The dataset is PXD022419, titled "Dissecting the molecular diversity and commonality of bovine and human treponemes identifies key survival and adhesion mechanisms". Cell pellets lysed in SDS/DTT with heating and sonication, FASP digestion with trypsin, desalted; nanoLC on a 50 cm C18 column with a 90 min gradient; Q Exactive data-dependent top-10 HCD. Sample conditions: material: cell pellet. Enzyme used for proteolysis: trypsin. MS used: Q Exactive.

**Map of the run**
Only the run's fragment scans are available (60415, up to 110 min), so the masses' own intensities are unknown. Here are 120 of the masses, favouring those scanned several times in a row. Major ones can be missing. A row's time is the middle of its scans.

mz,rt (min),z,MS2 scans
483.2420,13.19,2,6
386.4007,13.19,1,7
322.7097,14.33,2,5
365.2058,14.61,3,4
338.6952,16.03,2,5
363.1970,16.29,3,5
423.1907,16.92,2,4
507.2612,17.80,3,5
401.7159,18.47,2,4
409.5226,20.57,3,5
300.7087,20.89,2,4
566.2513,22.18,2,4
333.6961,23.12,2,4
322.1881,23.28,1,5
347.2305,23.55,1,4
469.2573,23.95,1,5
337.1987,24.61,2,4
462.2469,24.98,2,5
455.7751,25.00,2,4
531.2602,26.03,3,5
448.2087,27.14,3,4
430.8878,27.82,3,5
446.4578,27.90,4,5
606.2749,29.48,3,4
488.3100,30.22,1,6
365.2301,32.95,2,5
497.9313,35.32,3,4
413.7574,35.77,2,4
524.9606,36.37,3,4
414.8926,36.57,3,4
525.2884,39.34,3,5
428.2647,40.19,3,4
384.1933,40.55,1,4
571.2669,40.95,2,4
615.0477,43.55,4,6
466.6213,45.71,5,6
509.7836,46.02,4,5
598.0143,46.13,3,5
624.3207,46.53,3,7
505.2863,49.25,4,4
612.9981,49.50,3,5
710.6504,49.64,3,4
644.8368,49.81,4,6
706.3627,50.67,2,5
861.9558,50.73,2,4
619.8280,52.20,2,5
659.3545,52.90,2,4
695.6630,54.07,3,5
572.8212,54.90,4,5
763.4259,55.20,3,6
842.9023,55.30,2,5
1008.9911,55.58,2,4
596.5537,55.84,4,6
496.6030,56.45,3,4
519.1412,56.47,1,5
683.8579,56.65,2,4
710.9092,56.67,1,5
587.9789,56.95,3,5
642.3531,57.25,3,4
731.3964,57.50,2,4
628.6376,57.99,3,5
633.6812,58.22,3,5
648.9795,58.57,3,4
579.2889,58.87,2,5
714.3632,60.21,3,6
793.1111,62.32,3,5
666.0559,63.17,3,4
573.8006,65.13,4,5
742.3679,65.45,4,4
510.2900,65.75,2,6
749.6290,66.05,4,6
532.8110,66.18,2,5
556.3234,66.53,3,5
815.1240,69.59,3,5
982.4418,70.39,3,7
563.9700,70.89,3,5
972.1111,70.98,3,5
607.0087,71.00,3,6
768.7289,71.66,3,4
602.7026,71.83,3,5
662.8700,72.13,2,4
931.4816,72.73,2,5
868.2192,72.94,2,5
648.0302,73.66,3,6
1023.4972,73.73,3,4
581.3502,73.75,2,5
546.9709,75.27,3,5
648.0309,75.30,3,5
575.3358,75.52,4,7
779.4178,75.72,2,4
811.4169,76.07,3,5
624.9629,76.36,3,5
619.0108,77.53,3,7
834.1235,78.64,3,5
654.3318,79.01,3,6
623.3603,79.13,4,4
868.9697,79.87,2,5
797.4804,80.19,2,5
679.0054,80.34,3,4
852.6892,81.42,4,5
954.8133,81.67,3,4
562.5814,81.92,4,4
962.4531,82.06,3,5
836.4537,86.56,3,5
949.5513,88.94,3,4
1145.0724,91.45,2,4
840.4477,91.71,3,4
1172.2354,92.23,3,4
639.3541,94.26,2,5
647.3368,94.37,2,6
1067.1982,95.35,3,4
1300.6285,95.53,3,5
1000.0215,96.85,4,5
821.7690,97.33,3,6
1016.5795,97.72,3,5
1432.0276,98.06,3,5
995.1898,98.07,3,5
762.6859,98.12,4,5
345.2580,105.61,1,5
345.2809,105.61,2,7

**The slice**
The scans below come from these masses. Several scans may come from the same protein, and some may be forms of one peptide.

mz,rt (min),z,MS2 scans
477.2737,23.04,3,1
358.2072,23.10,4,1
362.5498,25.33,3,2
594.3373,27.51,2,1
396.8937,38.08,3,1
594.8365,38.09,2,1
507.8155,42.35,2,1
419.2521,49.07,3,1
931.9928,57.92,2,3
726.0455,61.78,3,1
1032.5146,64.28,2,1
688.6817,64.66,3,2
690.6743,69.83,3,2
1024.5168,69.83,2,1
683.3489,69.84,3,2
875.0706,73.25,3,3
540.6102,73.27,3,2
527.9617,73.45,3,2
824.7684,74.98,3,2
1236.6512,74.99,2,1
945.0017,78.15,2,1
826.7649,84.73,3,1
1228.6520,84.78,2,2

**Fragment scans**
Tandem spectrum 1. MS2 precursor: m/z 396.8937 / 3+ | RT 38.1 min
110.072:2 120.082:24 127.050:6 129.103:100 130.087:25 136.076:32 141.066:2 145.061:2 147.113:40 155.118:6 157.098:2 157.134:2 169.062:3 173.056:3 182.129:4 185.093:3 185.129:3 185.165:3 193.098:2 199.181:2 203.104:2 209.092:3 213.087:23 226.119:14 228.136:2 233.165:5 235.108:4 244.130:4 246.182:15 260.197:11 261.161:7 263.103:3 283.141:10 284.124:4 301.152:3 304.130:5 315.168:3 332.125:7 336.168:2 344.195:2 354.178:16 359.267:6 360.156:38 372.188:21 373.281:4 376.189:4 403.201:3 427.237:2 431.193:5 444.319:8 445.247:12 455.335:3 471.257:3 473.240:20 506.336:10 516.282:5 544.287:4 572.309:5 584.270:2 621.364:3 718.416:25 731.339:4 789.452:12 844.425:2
Ions assigned: y1 +K (147.113), y2 +V (246.182), y3 +L (359.267), y4 +F (506.336), y5 +D (621.364), y6 +P (718.416), y7 +A (789.452), b2 +VG (157.098), b5 +DKA (471.257), y1-NH3 (130.087), a2 (129.103), a3 (244.130), internal GD-CO (145.061), internal GD (173.056), internal PD-CO (185.093), internal PD (213.087), internal FL-CO (233.165), internal DF-CO (235.108), internal FL (261.161), internal DF (263.103), internal APD (284.124), internal GDK (301.152), internal DKA (315.168), internal PDF (360.156), internal GDKA (372.188), internal DFL (376.189), internal APDF (431.193), internal PDFL (473.240), internal PDFLV (572.309), F immonium (120.082)
Putative IDs:
  VGDKAPDFLVK, probability 0.99
Protein: Thiol peroxidase (FUT82_11250, A0AAE6IV94, Treponema phagedenis)

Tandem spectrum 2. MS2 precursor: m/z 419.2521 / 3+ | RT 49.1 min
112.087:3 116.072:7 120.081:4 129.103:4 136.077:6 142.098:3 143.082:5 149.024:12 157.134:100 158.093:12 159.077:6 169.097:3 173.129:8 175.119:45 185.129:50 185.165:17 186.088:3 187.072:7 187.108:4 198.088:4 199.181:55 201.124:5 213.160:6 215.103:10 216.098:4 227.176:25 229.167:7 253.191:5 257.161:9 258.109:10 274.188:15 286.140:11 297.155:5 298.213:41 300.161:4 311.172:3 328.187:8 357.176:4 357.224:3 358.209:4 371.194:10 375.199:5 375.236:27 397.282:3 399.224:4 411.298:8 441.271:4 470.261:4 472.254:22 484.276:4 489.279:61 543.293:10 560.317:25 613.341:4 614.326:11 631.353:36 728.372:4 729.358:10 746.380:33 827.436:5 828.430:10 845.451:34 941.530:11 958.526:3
Ions assigned: y1 +R (175.119), y2 +V (274.188), y3 +T (375.236), y4 +N (489.279), y5 +A (560.317), y6 +A (631.353), y7 +D (746.380), y8 +V (845.451), y9 +I (958.526), b2 +AI (185.129), b3 +I (298.213), b4 +I (411.298), y1-NH3 (158.093), y2-NH3 (257.161), y3-H2O (357.224), y3-NH3 (358.209), y4-NH3 (472.254), y5-NH3 (543.293), y6-H2O (613.341), y6-NH3 (614.326), y7-H2O (728.372), y7-NH3 (729.358), y8-H2O (827.436), y8-NH3 (828.430), a2 (157.134), internal AA (143.082), internal DA-CO (159.077), internal TV-CO (173.129), internal IV-CO (185.165), internal AN (186.088), internal DA (187.072), internal VD-CO (187.108), internal NT-H2O (198.088), internal II-CO (199.181), internal TV (201.124), internal IV (213.160), internal VD (215.103), internal NT (216.098), internal II (227.176), internal DAA (258.109), internal VDA (286.140), internal IVD (328.187), internal VDAA (357.176), internal IVDA (399.224), internal IIVD (441.271), R-NH3 immonium (112.087)
Putative IDs:
  AIIIVDAANTVR, probability 0.99
Protein: Thiol peroxidase (FUT82_11250, A0AAE6IV94, Treponema phagedenis)

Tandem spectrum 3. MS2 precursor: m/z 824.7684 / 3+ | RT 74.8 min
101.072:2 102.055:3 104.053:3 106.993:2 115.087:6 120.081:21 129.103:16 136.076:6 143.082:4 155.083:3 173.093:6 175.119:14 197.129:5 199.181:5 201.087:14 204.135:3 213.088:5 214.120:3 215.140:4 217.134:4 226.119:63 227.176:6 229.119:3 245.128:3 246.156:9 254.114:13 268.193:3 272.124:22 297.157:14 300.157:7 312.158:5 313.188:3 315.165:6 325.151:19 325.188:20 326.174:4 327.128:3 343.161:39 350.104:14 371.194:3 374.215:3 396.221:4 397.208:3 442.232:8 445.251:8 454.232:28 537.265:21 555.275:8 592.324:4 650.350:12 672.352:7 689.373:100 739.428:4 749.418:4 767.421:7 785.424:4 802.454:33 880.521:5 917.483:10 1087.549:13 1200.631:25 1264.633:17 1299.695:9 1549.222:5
Ions assigned: y1 +R (175.119), y2 +A (246.156), y3 +Q (374.215), y4 +A (445.251), y5 +F (592.324), y6 +P (689.373), y7 +L (802.454), y8 +D (917.483), y11 +LSM[Oxidation] (1264.633), b2 +EA (201.087), b3 +A (272.124), b4 +A (343.161), b5 +V (442.232), y6-NH3 (672.352), y7-NH3 (785.424), y10-CH4SO (1087.549), y11-CH4SO (1200.631), b3-H2O (254.114), b4-H2O (325.151), a1 (102.055), a2 (173.093), a4 (315.165), internal AA-CO (115.087), internal AA (143.082), internal VP (197.129), internal AAA (214.120), internal TI (215.140), internal PF-CO (217.134), internal PQ (226.119), internal VE (229.119), internal PF (245.128), internal AAAV (313.188), internal VPQ (325.188), internal SM[Oxidation]D (350.104), internal PQVE (454.232), internal PQVET (555.275), Q immonium (101.072), M immonium (104.053), F immonium (120.081)
Putative IDs:
  EAAAVPQVETIVLSM[Oxidation]DLPFAQAR, probability 0.99
Protein: Thiol peroxidase (FUT82_11250, A0AAE6IV94, Treponema phagedenis)

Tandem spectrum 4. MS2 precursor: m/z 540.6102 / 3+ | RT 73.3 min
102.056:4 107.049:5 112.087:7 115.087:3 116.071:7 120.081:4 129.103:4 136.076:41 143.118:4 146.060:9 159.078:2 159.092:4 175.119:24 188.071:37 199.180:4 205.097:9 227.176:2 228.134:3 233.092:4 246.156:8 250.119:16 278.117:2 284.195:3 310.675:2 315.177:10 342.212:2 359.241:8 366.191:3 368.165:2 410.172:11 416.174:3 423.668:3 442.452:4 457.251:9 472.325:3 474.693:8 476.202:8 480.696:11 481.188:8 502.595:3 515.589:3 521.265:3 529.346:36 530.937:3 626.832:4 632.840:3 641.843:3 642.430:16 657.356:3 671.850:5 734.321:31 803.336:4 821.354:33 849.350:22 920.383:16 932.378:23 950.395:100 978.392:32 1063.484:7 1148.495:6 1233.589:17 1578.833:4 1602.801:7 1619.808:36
Ions assigned: y1 +R (175.119), y2 +A (246.156), y3 +L (359.241), y4 +L (472.325), y5 +G (529.346), y6 +L (642.430), y12++ (671.850), y13+++ +Y (502.595), b2 +NY (278.117), b8 (978.392), b10 +LG (1148.495), y3-NH3 (342.212), a2 (250.119), a8 (950.395), prec (1619.808), internal LGL (284.195), R-NH3 immonium (112.087), Y immonium (136.076)
Putative IDs:
  NYGLYISELGLLAR and a calcium ion in place of two protons (+37.947 Da), position not fixed by the fragments, probability 0.90
Protein: Thiol peroxidase (FUT82_11250, A0AAE6IV94, Treponema phagedenis)

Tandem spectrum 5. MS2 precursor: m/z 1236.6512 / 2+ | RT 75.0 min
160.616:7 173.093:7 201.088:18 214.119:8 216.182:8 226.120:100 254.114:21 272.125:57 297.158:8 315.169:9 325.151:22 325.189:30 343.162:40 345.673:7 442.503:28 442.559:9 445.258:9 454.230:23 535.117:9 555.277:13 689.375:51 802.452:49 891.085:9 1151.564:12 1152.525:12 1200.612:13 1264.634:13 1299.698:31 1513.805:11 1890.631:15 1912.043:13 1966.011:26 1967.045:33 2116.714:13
The same neutral mass as scan 3, at another charge and at about the same time. The peaks in common include that scan's b2, b3, b4, y4, y6, y7 and y11.
Ions assigned: y4 (445.258), y6 +PF (689.375), y7 +L (802.452), y10 +SM[Oxidation]D (1151.564), y11 +L (1264.634), b2 +EA (201.088), b3 +A (272.125), b4 +A (343.162), b3-H2O (254.114), b4-H2O (325.151), a2 (173.093), a4 (315.169), internal AAA (214.119), internal PQ (226.120), internal VPQ (325.189), internal PQVE (454.230), internal PQVET (555.277)
Putative IDs:
  EAAAVPQVETIVLSM[Oxidation]DLPFAQAR, probability 0.90
Protein: Thiol peroxidase (FUT82_11250, A0AAE6IV94, Treponema phagedenis)

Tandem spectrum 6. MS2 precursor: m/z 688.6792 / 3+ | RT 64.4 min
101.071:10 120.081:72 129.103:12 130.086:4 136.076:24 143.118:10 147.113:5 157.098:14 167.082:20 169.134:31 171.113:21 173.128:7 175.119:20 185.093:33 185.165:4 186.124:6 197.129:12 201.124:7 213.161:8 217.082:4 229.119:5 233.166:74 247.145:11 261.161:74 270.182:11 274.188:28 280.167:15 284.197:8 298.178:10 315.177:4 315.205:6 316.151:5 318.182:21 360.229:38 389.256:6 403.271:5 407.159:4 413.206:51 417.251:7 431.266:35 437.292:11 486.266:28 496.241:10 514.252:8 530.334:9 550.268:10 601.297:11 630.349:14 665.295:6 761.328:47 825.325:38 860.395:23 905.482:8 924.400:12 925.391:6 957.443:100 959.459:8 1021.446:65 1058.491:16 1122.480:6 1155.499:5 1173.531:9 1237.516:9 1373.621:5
Ions assigned: y1 +R (175.119), y2 +V (274.188), y4 +M[Oxidation]E (550.268), y5 +D (665.295), y6 +C[Carbamidomethyl] (825.325), y7 +V (924.400), y8 +P (1021.446), y10 +DT (1237.516), b2 +LF (261.161), b3 +V (360.229), b4 +A (431.266), b5 +V (530.334), y4-CH4SO (486.266), y5-CH4SO (601.297), y6-CH4SO (761.328), y7-CH4SO (860.395), y8-CH4SO (957.443), y9-CH4SO (1058.491), y10-CH4SO (1173.531), a2 (233.166), a4 (403.271), internal VA-CO (143.118), internal PS-CO (157.098), internal PS-H2O (167.082), internal VP-CO (169.134), internal VA (171.113), internal SL-CO (173.128), internal PS (185.093), internal VP (197.129), internal SL (201.124), internal DT (217.082), internal LD (229.119), internal FV (247.145), internal VAV (270.182), internal PSL-H2O (280.167), internal PSL (298.178), internal SLD (316.151), internal FVA (318.182), internal PSLD (413.206), internal FVAV (417.251), internal PSLDT (514.252), F immonium (120.081)
Putative IDs:
  LFVAVPSLDTPVC[Carbamidomethyl]DM[Oxidation]EVR, probability 0.99
Protein: Thiol peroxidase (FUT82_11250, A0AAE6IV94, Treponema phagedenis)

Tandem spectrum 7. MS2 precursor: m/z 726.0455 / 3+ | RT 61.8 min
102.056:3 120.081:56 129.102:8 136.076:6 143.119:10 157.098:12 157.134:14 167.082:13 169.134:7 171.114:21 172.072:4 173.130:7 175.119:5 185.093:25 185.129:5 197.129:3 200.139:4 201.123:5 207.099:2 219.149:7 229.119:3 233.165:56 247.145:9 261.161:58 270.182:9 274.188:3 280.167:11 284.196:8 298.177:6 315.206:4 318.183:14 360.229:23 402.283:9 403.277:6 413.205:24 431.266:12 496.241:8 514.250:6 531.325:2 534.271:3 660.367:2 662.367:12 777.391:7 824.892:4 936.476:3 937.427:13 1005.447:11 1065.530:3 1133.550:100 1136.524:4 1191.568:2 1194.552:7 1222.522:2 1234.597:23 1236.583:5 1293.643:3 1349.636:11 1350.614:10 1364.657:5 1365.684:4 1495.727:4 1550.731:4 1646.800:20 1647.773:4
Against scan 6, this peptide measures about 112.10 Da heavier. Shared peaks include scan 6's b2, b3 and b4. Moved by the same mass: that scan's y4 to 662.367 (y5 here), y5 to 777.391 (y6 here), y6 to 937.427 (y7 here), y8 to 1133.550 (y9 here), y10 to 1349.636 (y11 here).
Ions assigned: y3 +VRK (402.283), y4 +E (531.325), y5 +M (662.367), y6 +D (777.391), y7 +C[Carbamidomethyl] (937.427), y9 +PV (1133.550), y10 +T (1234.597), y11 +D (1349.636), y14 +PSL (1646.800), b2 +LF (261.161), b3 +V (360.229), b4 +A (431.266), y1-H2O (129.102), a2 (233.165), internal VA-CO (143.119), internal PS-CO (157.098), internal PS-H2O (167.082), internal VP-CO (169.134), internal VA (171.114), internal SL-CO (173.130), internal PS (185.093), internal VP (197.129), internal SL (201.123), internal FV-CO (219.149), internal LD (229.119), internal FV (247.145), internal VAV (270.182), internal PSL-H2O (280.167), internal PSL (298.177), internal FVA (318.183), internal PSLD (413.205), internal PSLDT (514.250), E immonium (102.056), F immonium (120.081)
Putative IDs:
  LFVAVPSLDTPVC[Carbamidomethyl]DMEVRK, probability 0.99
Protein: Thiol peroxidase (FUT82_11250, A0AAE6IV94, Treponema phagedenis)

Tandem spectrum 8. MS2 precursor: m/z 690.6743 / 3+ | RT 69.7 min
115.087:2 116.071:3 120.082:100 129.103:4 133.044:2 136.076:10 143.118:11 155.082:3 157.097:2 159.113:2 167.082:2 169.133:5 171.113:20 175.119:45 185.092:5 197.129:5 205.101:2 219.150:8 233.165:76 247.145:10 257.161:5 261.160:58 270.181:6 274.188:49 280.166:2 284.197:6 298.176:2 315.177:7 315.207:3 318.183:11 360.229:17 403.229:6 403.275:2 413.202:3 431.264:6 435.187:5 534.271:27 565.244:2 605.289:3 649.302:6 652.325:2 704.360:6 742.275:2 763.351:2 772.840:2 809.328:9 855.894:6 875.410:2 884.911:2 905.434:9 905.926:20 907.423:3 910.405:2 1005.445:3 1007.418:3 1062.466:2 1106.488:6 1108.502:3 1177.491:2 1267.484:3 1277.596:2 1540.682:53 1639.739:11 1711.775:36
Compared with scan 6, this peptide measures about 5.99 Da heavier. The peaks in common include scan 6's b2, b3, b4, y1 and y2.
Ions assigned: y1 +R (175.119), y2 +V (274.188), y3 +E (403.229), y4 +M (534.271), y5 +D (649.302), y6 +C[Carbamidomethyl] (809.328), y8 +PV (1005.445), y9 +T (1106.488), y13 (1540.682), y14 +V (1639.739), y15++ +A (855.894), y16++ +V (905.434), b2 +LF (261.160), b3 +V (360.229), b4 +A (431.264), y2-NH3 (257.161), a2 (233.165), internal VA-CO (143.118), internal PS-CO (157.097), internal PS-H2O (167.082), internal VP-CO (169.133), internal VA (171.113), internal PS (185.092), internal VP (197.129), internal FV-CO (219.150), internal FV (247.145), internal VAV (270.181), internal PSL-H2O (280.166), internal PSL (298.176), internal FVA (318.183), internal PSLD[Cation:Na] (435.187), F immonium (120.082), C(cam) immonium (133.044)
Putative IDs:
  LFVAVPSLDTPVC[Carbamidomethyl]DMEVR + a sodium ion in place of a proton (+21.982 Da) (site open), probability 0.90
Protein: Thiol peroxidase (FUT82_11250, A0AAE6IV94, Treponema phagedenis)

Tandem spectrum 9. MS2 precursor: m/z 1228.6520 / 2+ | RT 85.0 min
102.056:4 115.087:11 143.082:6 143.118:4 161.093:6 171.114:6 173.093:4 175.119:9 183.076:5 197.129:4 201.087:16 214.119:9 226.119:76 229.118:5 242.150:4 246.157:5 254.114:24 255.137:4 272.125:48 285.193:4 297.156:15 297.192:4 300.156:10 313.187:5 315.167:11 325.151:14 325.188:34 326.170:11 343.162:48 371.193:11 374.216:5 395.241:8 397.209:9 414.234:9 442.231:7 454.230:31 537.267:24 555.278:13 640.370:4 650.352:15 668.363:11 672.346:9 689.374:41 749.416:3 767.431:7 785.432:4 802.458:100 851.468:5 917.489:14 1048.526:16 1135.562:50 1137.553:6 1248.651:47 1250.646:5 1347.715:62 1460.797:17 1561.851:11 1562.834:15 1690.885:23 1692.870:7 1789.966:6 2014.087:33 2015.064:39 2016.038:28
Relative to scan 3, the neutral mass is about 15.99 Da lighter. Recurring here: that scan's b4, b5, y1, y2, y3, y6, y7 and y8. Moved by the same mass: that scan's y11 to 1248.651.
Ions assigned: y1 +R (175.119), y2 +A (246.157), y3 +Q (374.216), y6 +PFA (689.374), y7 +L (802.458), y8 +D (917.489), y9 +M (1048.526), y10 +S (1135.562), y11 +L (1248.651), y12 +V (1347.715), y13 +I (1460.797), y14 +T (1561.851), y15 +E (1690.885), y16 +V (1789.966), y18 +PQ (2015.064), b2 +EA (201.087), b3 +A (272.125), b4 +A (343.162), b5 +V (442.231), y6-NH3 (672.346), y7-NH3 (785.432), b2-H2O (183.076), b3-H2O (254.114), b4-H2O (325.151), a1 (102.056), a2 (173.093), a4 (315.167), a5 (414.234), internal AA-CO (115.087), internal AA (143.082), internal AV-CO (143.118), internal AV (171.114), internal VP (197.129), internal AAA (214.119), internal PQ (226.119), internal VE (229.118), internal AAV (242.150), internal AAAV (313.187), internal VPQ (325.188), internal DLP (326.170), internal PQVE (454.230), internal PQVET (555.278), internal PQVETI (668.363)
Putative IDs:
  EAAAVPQVETIVLSMDLPFAQAR, probability 0.99
Protein: Thiol peroxidase (FUT82_11250, A0AAE6IV94, Treponema phagedenis)

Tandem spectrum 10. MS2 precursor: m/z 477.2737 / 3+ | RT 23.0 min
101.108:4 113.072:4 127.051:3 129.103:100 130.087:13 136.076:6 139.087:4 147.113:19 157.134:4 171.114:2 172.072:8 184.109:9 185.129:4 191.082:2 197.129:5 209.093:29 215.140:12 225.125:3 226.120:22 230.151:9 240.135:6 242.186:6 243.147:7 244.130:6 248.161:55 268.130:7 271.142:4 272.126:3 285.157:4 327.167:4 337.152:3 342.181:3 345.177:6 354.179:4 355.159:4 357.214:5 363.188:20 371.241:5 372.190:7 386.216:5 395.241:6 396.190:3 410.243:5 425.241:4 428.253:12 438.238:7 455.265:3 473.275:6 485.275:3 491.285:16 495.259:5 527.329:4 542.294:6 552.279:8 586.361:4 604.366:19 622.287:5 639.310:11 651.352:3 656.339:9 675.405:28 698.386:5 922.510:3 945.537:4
Ions assigned: y1 +K (147.113), y2 +T (248.161), y3 +D (363.188), y4 +K (491.285), y5 +L (604.366), y6 +A (675.405), y9 +GNV (945.537), y9++ (473.275), b2 +NK (243.147), b3 +E (372.190), b4 +L (485.275), b5 +G (542.294), b6 +N (656.339), y1-H2O (129.103), y1-NH3 (130.087), y2-H2O (230.151), y3-H2O (345.177), y5-H2O (586.361), b2-NH3 (226.120), b2-H2O++ (113.072), b3-H2O (354.179), b3-NH3 (355.159), b6-NH3 (639.310), b9-NH3 (922.510), internal AL-CO (157.134), internal LG (171.114), internal GN (172.072), internal AL (185.129), internal LK (242.186), internal KD (244.130), internal GNV (271.142), internal LGN (285.157), internal GNVA (342.181), internal LKD (357.214), internal KELG (428.253), K immonium (101.108)
Putative IDs:
  NKELGNVALKDTK, probability 0.99
Protein: Thiol peroxidase (FUT82_11250, A0AAE6IV94, Treponema phagedenis)

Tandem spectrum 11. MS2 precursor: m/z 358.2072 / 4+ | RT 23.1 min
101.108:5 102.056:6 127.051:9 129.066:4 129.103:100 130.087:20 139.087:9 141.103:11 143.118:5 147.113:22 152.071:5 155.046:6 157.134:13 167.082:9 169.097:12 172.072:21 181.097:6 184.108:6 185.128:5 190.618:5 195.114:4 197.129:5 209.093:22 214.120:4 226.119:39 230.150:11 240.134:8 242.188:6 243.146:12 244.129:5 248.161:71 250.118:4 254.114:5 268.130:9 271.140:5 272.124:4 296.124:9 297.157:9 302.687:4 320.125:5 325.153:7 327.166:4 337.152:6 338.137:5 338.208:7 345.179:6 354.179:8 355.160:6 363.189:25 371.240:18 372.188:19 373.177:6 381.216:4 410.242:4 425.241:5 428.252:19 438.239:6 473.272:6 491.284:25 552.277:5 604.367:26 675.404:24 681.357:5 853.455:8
Same neutral mass as scan 10, in a different charge state and at about the same time. Recurring here: that scan's b3, y1, y2, y3, y4, y5, y6 and y9++.
Ions assigned: y1 +K (147.113), y2 +T (248.161), y3 +D (363.189), y4 +K (491.284), y5 +L (604.367), y5++ (302.687), y6 +A (675.404), y6++ (338.208), y9++ +GNV (473.272), b2 +NK (243.146), b3 +E (372.188), y1-H2O (129.103), y1-NH3 (130.087), y2-H2O (230.150), y3-H2O (345.179), b2-NH3 (226.119), b3-H2O (354.179), b3-NH3 (355.160), internal AL-CO (157.134), internal GN (172.072), internal AL (185.128), internal NV (214.120), internal LK (242.188), internal KD (244.129), internal GNV (271.140), internal KELG (428.252), K immonium (101.108), E immonium (102.056)
Putative IDs:
  NKELGNVALKDTK, probability 0.99
Protein: Thiol peroxidase (FUT82_11250, A0AAE6IV94, Treponema phagedenis)

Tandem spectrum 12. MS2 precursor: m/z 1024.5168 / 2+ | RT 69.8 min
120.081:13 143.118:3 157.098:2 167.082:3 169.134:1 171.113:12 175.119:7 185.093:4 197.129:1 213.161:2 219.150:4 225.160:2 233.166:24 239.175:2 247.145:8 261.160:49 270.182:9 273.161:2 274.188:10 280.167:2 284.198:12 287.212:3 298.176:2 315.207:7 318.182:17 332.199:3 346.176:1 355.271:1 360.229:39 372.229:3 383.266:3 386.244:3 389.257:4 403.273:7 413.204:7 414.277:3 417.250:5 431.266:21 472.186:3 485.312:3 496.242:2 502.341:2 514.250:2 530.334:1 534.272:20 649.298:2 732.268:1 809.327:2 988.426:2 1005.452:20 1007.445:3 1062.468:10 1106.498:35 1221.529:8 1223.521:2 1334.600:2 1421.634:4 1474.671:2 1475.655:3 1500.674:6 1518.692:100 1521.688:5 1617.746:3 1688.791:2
Relative to scan 6, the neutral mass is about 16.00 Da lighter. Recurring here: that scan's b2, b3, b4, b5, y1 and y2. Shifted by that mass: scan 6's y4 to 534.272, y5 to 649.298, y6 to 809.327, y8 to 1005.452, y10 to 1221.529.
Ions assigned: y1 +R (175.119), y2 +V (274.188), y4 +ME (534.272), y5 +D (649.298), y6 +C[Carbamidomethyl] (809.327), y8 +PV (1005.452), y9 +T (1106.498), y10 +D (1221.529), y11 +L (1334.600), y12 +S (1421.634), y13 +P (1518.692), y15 +AV (1688.791), b2 +LF (261.160), b3 +V (360.229), b4 +A (431.266), b5 +V (530.334), y8-NH3 (988.426), y13-H2O (1500.674), a2 (233.166), a4 (403.273), a5 (502.341), internal VA-CO (143.118), internal PS-CO (157.098), internal PS-H2O (167.082), internal VP-CO (169.134), internal VA (171.113), internal PS (185.093), internal VP (197.129), internal FV-CO (219.150), internal FV (247.145), internal VAV (270.182), internal PSL-H2O (280.167), internal PSL (298.176), internal FVA (318.182), internal PSLD (413.204), internal FVAV (417.250), internal PVC[Carbamidomethyl]D (472.186), internal PSLDT (514.250), internal PVC[Carbamidomethyl]DME (732.268), F immonium (120.081)
Putative IDs:
  LFVAVPSLDTPVC[Carbamidomethyl]DMEVR, probability 0.99
Protein: Thiol peroxidase (FUT82_11250, A0AAE6IV94, Treponema phagedenis)

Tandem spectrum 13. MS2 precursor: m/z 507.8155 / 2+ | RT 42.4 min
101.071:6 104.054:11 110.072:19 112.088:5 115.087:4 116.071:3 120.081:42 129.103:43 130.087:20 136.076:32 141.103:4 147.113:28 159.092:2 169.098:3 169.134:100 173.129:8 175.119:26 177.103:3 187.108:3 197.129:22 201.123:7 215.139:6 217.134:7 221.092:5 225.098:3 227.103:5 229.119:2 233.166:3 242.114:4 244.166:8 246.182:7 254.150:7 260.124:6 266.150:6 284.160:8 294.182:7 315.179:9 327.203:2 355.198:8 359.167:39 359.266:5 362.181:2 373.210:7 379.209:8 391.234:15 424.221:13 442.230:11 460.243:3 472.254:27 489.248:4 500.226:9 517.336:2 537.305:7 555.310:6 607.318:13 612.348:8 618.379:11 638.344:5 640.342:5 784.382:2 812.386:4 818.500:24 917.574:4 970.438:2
Ions assigned: y1 +K (147.113), y2 +V (246.182), y3 +L (359.266), y5 +GT (517.336), y6 +T (618.379), y8 +SL (818.500), y9 +V (917.574), b2 +PV (197.129), b3 +S (284.160), b6 +LTG (555.310), y1-H2O (129.103), y1-NH3 (130.087), b3-H2O (266.150), b6-H2O (537.305), a2 (169.134), internal TGT-H2O (242.114), internal TGT (260.124), internal LTGT (373.210)
Putative IDs:
  PVSLTGTLVK, probability 0.99
Protein: Thiol peroxidase (FUT82_11250, A0AAE6IV94, Treponema phagedenis)

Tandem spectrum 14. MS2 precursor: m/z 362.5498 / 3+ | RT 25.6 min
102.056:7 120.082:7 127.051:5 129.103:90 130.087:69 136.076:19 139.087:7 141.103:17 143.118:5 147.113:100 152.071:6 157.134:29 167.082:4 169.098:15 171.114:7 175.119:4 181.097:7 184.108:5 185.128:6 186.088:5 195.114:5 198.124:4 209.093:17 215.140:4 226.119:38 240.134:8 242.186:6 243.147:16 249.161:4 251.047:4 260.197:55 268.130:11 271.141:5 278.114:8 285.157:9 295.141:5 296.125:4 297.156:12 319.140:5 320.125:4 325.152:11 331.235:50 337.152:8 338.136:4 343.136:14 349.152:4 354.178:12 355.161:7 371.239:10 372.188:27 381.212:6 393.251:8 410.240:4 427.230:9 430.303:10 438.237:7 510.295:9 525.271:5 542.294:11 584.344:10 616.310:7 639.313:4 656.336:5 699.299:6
Relative to scan 10, this peptide measures about 344.17 Da lighter. Recurring here: scan 10's b2, b3, b5, b6 and y1. Moved by the same mass: scan 10's y5 to 260.197 (y2 here), y6 to 331.235 (y3 here).
Ions assigned: y1 +K (147.113), y2 +L (260.197), y3 +A (331.235), y4 +V (430.303), b2 +NK (243.147), b3 +E (372.188), b5 +LG (542.294), b6 +N (656.336), y1-H2O (129.103), y1-NH3 (130.087), y2-H2O (242.186), y6-NH3 (584.344), b2-NH3 (226.119), b3-H2O (354.178), b3-NH3 (355.161), b5-NH3 (525.271), b6-NH3 (639.313), internal LG-CO (143.118), internal AL-CO (157.134), internal LG (171.114), internal AL (185.128), internal GNV (271.141), internal LGN (285.157), E immonium (102.056)
Putative IDs:
  NKELGNVALK, probability 0.99
Protein: Thiol peroxidase (FUT82_11250, A0AAE6IV94, Treponema phagedenis)

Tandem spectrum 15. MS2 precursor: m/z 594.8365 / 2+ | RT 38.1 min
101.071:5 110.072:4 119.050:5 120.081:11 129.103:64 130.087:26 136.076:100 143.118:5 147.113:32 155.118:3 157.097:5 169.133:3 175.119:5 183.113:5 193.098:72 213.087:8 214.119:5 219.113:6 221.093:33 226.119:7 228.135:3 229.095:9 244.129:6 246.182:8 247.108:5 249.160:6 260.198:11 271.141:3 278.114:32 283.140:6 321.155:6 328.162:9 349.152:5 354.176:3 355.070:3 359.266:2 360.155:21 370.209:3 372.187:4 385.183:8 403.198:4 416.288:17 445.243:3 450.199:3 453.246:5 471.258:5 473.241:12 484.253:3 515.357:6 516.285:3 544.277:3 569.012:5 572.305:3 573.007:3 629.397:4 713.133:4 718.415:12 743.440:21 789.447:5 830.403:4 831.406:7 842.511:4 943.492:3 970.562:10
Same neutral mass as scan 1, at another charge and at about the same time. The peaks in common include that scan's b2, b5, y1, y2, y3, y6 and y7.
Ions assigned: y1 +K (147.113), y2 +V (246.182), y3 +L (359.266), y6 +PDF (718.415), y7 +A (789.447), b2 +VG (157.097), b5 +DKA (471.258), b8 +PDF (830.403), b9 +L (943.492), y1-NH3 (130.087), b5-H2O (453.246), a2 (129.103), a3 (244.129), internal PDF (360.155), internal GDKA (372.187), internal PDFL (473.241), internal PDFLV (572.305), F immonium (120.081)
Putative IDs:
  VGDKAPDFLVK, probability 0.99
Protein: Thiol peroxidase (FUT82_11250, A0AAE6IV94, Treponema phagedenis)

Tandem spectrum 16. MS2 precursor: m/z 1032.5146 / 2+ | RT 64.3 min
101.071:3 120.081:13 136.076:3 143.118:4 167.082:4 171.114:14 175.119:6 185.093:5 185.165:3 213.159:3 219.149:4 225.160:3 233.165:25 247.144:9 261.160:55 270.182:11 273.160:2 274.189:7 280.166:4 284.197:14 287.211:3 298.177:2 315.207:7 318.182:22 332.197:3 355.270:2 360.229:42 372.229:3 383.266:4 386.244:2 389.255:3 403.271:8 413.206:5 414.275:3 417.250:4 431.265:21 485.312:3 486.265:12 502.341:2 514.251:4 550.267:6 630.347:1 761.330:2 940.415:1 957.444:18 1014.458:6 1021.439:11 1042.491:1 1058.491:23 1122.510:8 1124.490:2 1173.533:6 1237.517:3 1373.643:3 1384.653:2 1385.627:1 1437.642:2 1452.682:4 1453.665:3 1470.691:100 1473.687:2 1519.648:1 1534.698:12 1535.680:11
Same neutral mass as scan 6, at another charge and at about the same time. The peaks in common include that scan's b2, b3, b4, y1, y2, y4, y8 and y10.
Ions assigned: y1 +R (175.119), y2 +V (274.189), y4 +M[Oxidation]E (550.267), y8 (1021.439), y9 +T (1122.510), y10 +D (1237.517), y12 +SL (1437.642), y13 +P (1534.698), b2 +LF (261.160), b3 +V (360.229), b4 +A (431.265), y4-CH4SO (486.265), y6-CH4SO (761.330), y8-CH4SO (957.444), y9-CH4SO (1058.491), y12-CH4SO (1373.643), y13-CH4SO (1470.691), a2 (233.165), a4 (403.271), internal VAV (270.182), internal PSL-H2O (280.166), internal PSL (298.177), internal FVA (318.182), internal PSLD (413.206), internal FVAV (417.250), internal PSLDT (514.251), F immonium (120.081)
Putative IDs:
  LFVAVPSLDTPVC[Carbamidomethyl]DM[Oxidation]EVR, probability 0.99
Protein: Thiol peroxidase (FUT82_11250, A0AAE6IV94, Treponema phagedenis)

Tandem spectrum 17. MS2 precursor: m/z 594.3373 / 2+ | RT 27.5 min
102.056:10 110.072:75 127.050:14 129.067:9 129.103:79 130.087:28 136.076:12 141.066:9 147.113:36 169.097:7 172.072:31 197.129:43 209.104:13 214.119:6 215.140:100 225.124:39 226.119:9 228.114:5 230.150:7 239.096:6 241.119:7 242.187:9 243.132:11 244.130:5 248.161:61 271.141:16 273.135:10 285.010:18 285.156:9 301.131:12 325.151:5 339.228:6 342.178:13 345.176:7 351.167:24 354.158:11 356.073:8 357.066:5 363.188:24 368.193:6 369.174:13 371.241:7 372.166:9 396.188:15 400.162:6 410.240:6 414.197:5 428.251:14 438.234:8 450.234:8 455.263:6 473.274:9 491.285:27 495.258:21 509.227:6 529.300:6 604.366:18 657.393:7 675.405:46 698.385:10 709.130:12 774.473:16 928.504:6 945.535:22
Against scan 10, this peptide measures about 242.14 Da lighter. The peaks in common include that scan's y1, y2, y3, y4, y5, y6, y9 and y9++. Moved by the same mass: that scan's b4 to 243.132 (b2 here), b6 to 414.197 (b4 here).
Ions assigned: y1 +K (147.113), y2 +T (248.161), y3 +D (363.188), y4 +K (491.285), y5 +L (604.366), y6 +A (675.405), y7 +V (774.473), y9 +GN (945.535), y9++ (473.274), b2 +EL (243.132), b4 +GN (414.197), y1-H2O (129.103), y1-NH3 (130.087), y2-H2O (230.150), y3-H2O (345.176), y6-H2O (657.393), y9-NH3 (928.504), b2-H2O (225.124), b4-H2O (396.188), b5-H2O (495.258), a1 (102.056), a2 (215.140), internal GN (172.072), internal NV (214.119), internal LK (242.187), internal KD (244.130), internal GNV (271.141), internal LGN (285.156), internal GNVA (342.178), internal ALKD (428.251)
Putative IDs:
  ELGNVALKDTK, probability 0.99
Protein: Thiol peroxidase (FUT82_11250, A0AAE6IV94, Treponema phagedenis)

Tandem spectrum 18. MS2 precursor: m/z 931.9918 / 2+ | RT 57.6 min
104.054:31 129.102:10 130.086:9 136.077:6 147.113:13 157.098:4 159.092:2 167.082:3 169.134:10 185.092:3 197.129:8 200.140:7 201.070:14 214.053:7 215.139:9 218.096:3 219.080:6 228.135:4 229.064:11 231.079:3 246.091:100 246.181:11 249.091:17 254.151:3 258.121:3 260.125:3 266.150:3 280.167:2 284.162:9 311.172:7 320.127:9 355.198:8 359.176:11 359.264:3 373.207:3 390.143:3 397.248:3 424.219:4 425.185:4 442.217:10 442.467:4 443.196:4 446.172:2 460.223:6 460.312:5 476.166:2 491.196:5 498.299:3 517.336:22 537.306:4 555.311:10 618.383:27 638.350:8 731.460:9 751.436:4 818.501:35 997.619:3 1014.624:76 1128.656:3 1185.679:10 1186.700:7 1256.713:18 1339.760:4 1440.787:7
Relative to scan 13, the neutral mass is about 848.35 Da heavier. Recurring here: scan 13's y1, y2, y3, y5, y6 and y8.
Ions assigned: y1 +K (147.113), y2 +V (246.181), y3 +L (359.264), y4 +T (460.312), y5 +G (517.336), y6 +T (618.383), y7 +L (731.460), y8 +S (818.501), y10 +PV (1014.624), y11 +N (1128.656), y12 +G (1185.679), y13 +A (1256.713), b2 +MN (246.091), b3 +I (359.176), b4 +T (460.223), y1-H2O (129.102), y1-NH3 (130.086), y14-CH4SO (1339.760), b2-NH3 (229.064), b4-H2O (442.217), b4-NH3 (443.196), a2 (218.096), internal PV-CO (169.134), internal PV (197.129), internal NI-CO (200.140), internal IT (215.139), internal M[Oxidation]A (219.080), internal NI (228.135), internal TM[Oxidation]-H2O (231.079), internal TM[Oxidation] (249.091), internal TGT (260.125), internal PVS-H2O (266.150), internal PVS (284.162), internal NPV (311.172), internal TM[Oxidation]A (320.127), internal LTGT (373.207), internal M[Oxidation]AGN (390.143), internal PVSL (397.248), internal PVSLTG (555.311), M immonium (104.054)
Putative IDs:
  MNITM[Oxidation]AGNPVSLTGTLVK, probability 0.99
Protein: Thiol peroxidase (FUT82_11250, A0AAE6IV94, Treponema phagedenis)

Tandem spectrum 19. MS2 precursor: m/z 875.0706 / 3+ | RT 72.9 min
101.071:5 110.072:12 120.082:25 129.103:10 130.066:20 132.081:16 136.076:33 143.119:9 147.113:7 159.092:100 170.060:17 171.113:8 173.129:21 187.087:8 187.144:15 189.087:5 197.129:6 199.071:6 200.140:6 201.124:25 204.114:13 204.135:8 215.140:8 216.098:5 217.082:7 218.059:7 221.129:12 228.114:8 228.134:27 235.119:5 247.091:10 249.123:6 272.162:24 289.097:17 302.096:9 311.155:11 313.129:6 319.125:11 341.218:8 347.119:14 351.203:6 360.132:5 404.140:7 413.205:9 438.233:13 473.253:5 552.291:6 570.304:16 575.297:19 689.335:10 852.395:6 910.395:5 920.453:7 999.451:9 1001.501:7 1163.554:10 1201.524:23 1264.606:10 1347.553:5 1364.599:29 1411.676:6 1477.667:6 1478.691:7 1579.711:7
Ions assigned: y1 +K (147.113), y2 +G (204.135), y3 +F (351.203), y4 +S (438.233), y5 +H (575.297), y6 +N (689.335), y7 +Y (852.395), y8 +F (999.451), y10 +SD (1201.524), y11 +Y (1364.599), y12 +I (1477.667), b2 +WC[Carbamidomethyl] (347.119), b3 +G (404.140), y1-H2O (129.103), y11-NH3 (1347.553), a2 (319.125), internal GI-CO (143.119), internal GI (171.113), internal TL-CO (187.144), internal DT-CO (189.087), internal TL-H2O (197.129), internal DT-H2O (199.071), internal TL (215.140), internal DT (217.082), internal C[Carbamidomethyl]G (218.059), internal C[Carbamidomethyl]GA (289.097), internal C[Carbamidomethyl]GAA (360.132), H immonium (110.072), F immonium (120.082), Y immonium (136.076), W immonium (159.092)
Putative IDs:
  WC[Carbamidomethyl]GAAGIDTLTIYSDFYNHSFGK, probability 0.99
Protein: Thiol peroxidase (FUT82_11250, A0AAE6IV94, Treponema phagedenis)

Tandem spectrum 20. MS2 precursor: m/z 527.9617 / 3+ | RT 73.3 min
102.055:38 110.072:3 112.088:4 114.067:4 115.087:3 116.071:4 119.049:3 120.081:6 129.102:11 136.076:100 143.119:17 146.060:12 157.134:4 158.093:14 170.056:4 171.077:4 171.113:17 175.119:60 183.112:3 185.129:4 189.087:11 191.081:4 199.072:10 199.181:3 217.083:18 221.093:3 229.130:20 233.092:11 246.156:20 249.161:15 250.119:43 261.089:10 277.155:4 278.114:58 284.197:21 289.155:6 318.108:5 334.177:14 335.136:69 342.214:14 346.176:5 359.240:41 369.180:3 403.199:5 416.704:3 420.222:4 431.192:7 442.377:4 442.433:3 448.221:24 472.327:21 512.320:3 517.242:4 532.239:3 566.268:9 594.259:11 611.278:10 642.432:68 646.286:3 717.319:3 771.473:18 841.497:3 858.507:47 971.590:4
Relative to scan 4, the neutral mass is about 37.95 Da lighter. Shared peaks include that scan's b2, y1, y2, y3, y4 and y6.
Ions assigned: y1 +R (175.119), y2 +A (246.156), y3 +L (359.240), y4 +L (472.327), y6 +LG (642.432), y7 +E (771.473), y8 +S (858.507), y9 +I (971.590), b2 +NY (278.114), b3 +G (335.136), b4 +L (448.221), b5 +Y (611.278), y1-NH3 (158.093), y2-NH3 (229.130), y3-NH3 (342.214), y5-NH3 (512.320), b2-NH3 (261.089), b3-NH3 (318.108), b4-NH3 (431.192), b5-NH3 (594.259), a2 (250.119), a4 (420.222), internal GL-CO (143.119), internal LA-CO (157.134), internal GL (171.113), internal LA (185.129), internal SE-CO (189.087), internal SE-H2O (199.072), internal SE (217.083), internal YG (221.093), internal LY-CO (249.161), internal LY (277.155), internal LGL (284.197), internal YGL (334.177), E immonium (102.055), R-NH3 immonium (112.088), Y immonium (136.076)
Putative IDs:
  NYGLYISELGLLAR, probability 0.99
Protein: Thiol peroxidase (FUT82_11250, A0AAE6IV94, Treponema phagedenis)

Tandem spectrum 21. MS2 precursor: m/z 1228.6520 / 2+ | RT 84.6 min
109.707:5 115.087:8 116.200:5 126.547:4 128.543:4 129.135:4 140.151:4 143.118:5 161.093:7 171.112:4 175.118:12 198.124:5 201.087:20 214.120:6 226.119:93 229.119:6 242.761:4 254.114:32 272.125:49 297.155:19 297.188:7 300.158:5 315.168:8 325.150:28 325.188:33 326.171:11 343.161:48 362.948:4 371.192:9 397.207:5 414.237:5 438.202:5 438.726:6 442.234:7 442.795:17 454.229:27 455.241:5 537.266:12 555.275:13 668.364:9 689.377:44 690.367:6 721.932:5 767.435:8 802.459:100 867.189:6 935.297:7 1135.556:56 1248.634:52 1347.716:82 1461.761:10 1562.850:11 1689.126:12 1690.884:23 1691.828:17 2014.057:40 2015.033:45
Same precursor as scan 9 and at about the same time. Shared peaks include scan 9's y1, y6, y7, y10, y11, y12, y15 and y18.
Ions assigned: y1 +R (175.118), y6 (689.377), y7 +L (802.459), y10 +SMD (1135.556), y11 +L (1248.634), y12 +V (1347.716), y15 +ETI (1690.884), y18 +PQV (2015.033), b2 +EA (201.087), b3 +A (272.125), b4 +A (343.161), b5 +V (442.234), b3-H2O (254.114), b4-H2O (325.150), a4 (315.168), a5 (414.237), internal AV-CO (143.118), internal AV (171.112), internal PQ-CO (198.124), internal AAA (214.120), internal PQ (226.119), internal VE (229.119), internal VPQ (325.188), internal DLP (326.171), internal PQVE (454.229), internal PQVET (555.275), internal PQVETI (668.364)
Putative IDs:
  EAAAVPQVETIVLSMDLPFAQAR, probability 0.99
Protein: Thiol peroxidase (FUT82_11250, A0AAE6IV94, Treponema phagedenis)

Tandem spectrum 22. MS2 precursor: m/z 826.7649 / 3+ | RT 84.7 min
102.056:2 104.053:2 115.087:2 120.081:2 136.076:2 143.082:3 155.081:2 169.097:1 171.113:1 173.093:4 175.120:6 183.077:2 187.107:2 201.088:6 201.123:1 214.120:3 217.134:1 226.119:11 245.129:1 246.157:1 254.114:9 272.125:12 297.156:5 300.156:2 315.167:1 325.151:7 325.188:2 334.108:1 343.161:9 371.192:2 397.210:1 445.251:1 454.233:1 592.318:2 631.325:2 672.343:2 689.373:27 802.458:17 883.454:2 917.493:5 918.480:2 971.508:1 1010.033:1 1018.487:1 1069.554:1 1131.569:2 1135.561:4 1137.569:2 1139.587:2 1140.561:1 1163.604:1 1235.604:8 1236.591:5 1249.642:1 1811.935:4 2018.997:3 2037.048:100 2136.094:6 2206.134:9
Against scan 9, the neutral mass is about 21.98 Da heavier. The peaks in common include scan 9's b3, b4, y1, y2, y6, y7, y8 and y10. Shifted by that mass: that scan's y16 to 1811.935, y18 to 2037.048.
Ions assigned: y1 +R (175.120), y2 +A (246.157), y4 +AQ (445.251), y5 +F (592.318), y6 +P (689.373), y7 +L (802.458), y8 +D (917.493), y10 +SM (1135.561), y16 (1811.935), y18 +PQ (2037.048), y19 +V (2136.094), y21++ +AA (1139.587), b2 +EA (201.088), b3 +A (272.125), b4 +A (343.161), b10 (1018.487), b11 +I (1131.569), y6-NH3 (672.343), y18-H2O++ (1010.033), b2-H2O (183.077), b3-H2O (254.114), b4-H2O (325.151), a1 (102.056), a2 (173.093), a4 (315.167), internal AA-CO (115.087), internal AA (143.082), internal AV (171.113), internal LS (201.123), internal AAA (214.120), internal PF-CO (217.134), internal PQ (226.119), internal PF (245.129), internal VPQ (325.188), internal SMD (334.108), M immonium (104.053), F immonium (120.081)
Putative IDs:
  EAAAVPQVETIVLSMDLPFAQAR + a sodium ion in place of a proton (+21.982 Da) (site open), probability 0.90
Protein: Thiol peroxidase (FUT82_11250, A0AAE6IV94, Treponema phagedenis)

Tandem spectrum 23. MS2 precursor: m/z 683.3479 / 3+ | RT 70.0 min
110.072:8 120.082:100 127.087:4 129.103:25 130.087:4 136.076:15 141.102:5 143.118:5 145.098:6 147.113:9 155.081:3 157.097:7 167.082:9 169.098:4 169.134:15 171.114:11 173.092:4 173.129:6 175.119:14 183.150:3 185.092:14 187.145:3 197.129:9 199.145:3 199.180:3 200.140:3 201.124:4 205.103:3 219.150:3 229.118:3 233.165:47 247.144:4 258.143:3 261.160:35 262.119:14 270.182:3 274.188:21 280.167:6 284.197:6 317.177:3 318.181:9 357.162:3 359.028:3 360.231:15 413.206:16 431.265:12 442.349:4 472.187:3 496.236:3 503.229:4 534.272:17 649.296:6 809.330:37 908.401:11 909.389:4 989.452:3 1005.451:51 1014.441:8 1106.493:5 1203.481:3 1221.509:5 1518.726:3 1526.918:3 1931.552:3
The same neutral mass as scan 12, in a different charge state and at about the same time. Recurring here: scan 12's b4, y1, y2, y4, y5, y6, y8 and y9.
Ions assigned: y1 +R (175.119), y2 +V (274.188), y4 +ME (534.272), y5 +D (649.296), y6 +C[Carbamidomethyl] (809.330), y7 +V (908.401), y8 +P (1005.451), y8++ (503.229), y9 +T (1106.493), b2 +LF (261.160), b3 +V (360.231), b4 +A (431.265), a2 (233.165), internal VA-CO (143.118), internal PS-CO (157.097), internal PS-H2O (167.082), internal VP-CO (169.134), internal VA (171.114), internal SL-CO (173.129), internal PS (185.092), internal VP (197.129), internal SL (201.124), internal FV-CO (219.150), internal LD (229.118), internal FV (247.144), internal VAV (270.182), internal FVA (318.181), internal PVC[Carbamidomethyl] (357.162), internal PSLD (413.206), internal PVC[Carbamidomethyl]D (472.187), F immonium (120.082)
Putative IDs:
  LFVAVPSLDTPVC[Carbamidomethyl]DMEVR, probability 0.99
Protein: Thiol peroxidase (FUT82_11250, A0AAE6IV94, Treponema phagedenis)

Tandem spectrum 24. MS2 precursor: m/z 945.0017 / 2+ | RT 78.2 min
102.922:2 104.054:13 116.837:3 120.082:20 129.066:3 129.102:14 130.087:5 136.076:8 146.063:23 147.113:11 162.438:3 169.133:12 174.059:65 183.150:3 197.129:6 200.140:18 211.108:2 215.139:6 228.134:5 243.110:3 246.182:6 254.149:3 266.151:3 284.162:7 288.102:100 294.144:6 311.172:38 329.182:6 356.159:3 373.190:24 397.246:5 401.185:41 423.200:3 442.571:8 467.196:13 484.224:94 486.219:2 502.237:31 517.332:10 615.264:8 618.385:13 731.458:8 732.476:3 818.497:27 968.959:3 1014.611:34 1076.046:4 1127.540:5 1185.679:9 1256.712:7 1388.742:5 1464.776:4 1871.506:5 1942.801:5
Compared with scan 18, the neutral mass is about 26.02 Da heavier. The peaks in common include scan 18's y2, y5, y6, y7, y8, y10, y12 and y13.
Ions assigned: y1 +K (147.113), y2 +V (246.182), y5 +GTL (517.332), y6 +T (618.385), y7 +L (731.458), y8 +S (818.497), y10 +PV (1014.611), y12 +GN (1185.679), y13 +A (1256.712), b1 +[Acetyl]-M (174.059), b2 +N (288.102), b3 +I (401.185), b4 +T (502.237), y1-H2O (129.102), y1-NH3 (130.087), b4-H2O (484.224), b5-H2O (615.264), a1 (146.063), a3 (373.190), internal AG (129.066), internal PV-CO (169.133), internal PV (197.129), internal NI-CO (200.140), internal IT (215.139), internal NI (228.134), internal AGN (243.110), internal PVS-H2O (266.151), internal PVS (284.162), internal NPV (311.172), internal NIT (329.182), internal PVSL (397.246), M immonium (104.054)
Putative IDs:
  [Acetyl]-MNITMAGNPVSLTGTLVK, probability 0.99
Protein: Thiol peroxidase (FUT82_11250, A0AAE6IV94, Treponema phagedenis)

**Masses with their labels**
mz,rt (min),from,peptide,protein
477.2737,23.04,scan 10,NKELGNVALKDTK,Thiol peroxidase (A0AAE6IV94)
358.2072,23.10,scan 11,NKELGNVALKDTK,Thiol peroxidase (A0AAE6IV94)
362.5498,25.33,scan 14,NKELGNVALK,Thiol peroxidase (A0AAE6IV94)
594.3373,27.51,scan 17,ELGNVALKDTK,Thiol peroxidase (A0AAE6IV94)
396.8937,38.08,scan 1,VGDKAPDFLVK,Thiol peroxidase (A0AAE6IV94)
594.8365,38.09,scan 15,VGDKAPDFLVK,Thiol peroxidase (A0AAE6IV94)
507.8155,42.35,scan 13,PVSLTGTLVK,Thiol peroxidase (A0AAE6IV94)
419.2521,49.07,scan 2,AIIIVDAANTVR,Thiol peroxidase (A0AAE6IV94)
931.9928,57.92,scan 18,MNITM[Oxidation]AGNPVSLTGTLVK,Thiol peroxidase (A0AAE6IV94)
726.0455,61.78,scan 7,LFVAVPSLDTPVC[Carbamidomethyl]DMEVRK,Thiol peroxidase (A0AAE6IV94)
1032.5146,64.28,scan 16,LFVAVPSLDTPVC[Carbamidomethyl]DM[Oxidation]EVR,Thiol peroxidase (A0AAE6IV94)
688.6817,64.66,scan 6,LFVAVPSLDTPVC[Carbamidomethyl]DM[Oxidation]EVR,Thiol peroxidase (A0AAE6IV94)
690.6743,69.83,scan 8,LFVAVPSLDTPVC[Carbamidomethyl]DMEVR with a sodium ion in place of a proton (+21.982 Da); the site is not settled,Thiol peroxidase (A0AAE6IV94)
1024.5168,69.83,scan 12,LFVAVPSLDTPVC[Carbamidomethyl]DMEVR,Thiol peroxidase (A0AAE6IV94)
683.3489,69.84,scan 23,LFVAVPSLDTPVC[Carbamidomethyl]DMEVR,Thiol peroxidase (A0AAE6IV94)
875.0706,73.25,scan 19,WC[Carbamidomethyl]GAAGIDTLTIYSDFYNHSFGK,Thiol peroxidase (A0AAE6IV94)
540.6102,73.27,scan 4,NYGLYISELGLLAR + a calcium ion in place of two protons (+37.947 Da) (site open),Thiol peroxidase (A0AAE6IV94)
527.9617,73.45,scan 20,NYGLYISELGLLAR,Thiol peroxidase (A0AAE6IV94)
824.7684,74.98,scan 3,EAAAVPQVETIVLSM[Oxidation]DLPFAQAR,Thiol peroxidase (A0AAE6IV94)
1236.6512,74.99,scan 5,EAAAVPQVETIVLSM[Oxidation]DLPFAQAR,Thiol peroxidase (A0AAE6IV94)
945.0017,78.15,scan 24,[Acetyl]-MNITMAGNPVSLTGTLVK,Thiol peroxidase (A0AAE6IV94)
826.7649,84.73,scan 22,"EAAAVPQVETIVLSMDLPFAQAR plus a sodium ion in place of a proton (+21.982 Da), site not determined",Thiol peroxidase (A0AAE6IV94)
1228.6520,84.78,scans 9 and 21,EAAAVPQVETIVLSMDLPFAQAR,Thiol peroxidase (A0AAE6IV94)

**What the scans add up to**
- Scans 1, 2, 3, 4, 5, 6, 7, 8, 9, 10, 11, 12, 13, 14, 15, 16, 17, 18, 19, 20, 21, 22, 23 and 24: 12 peptides of Thiol peroxidase (FUT82_11250, A0AAE6IV94, Treponema phagedenis). These scans cover residues 1-42, 46-64 and 68-139 of its 164 residues.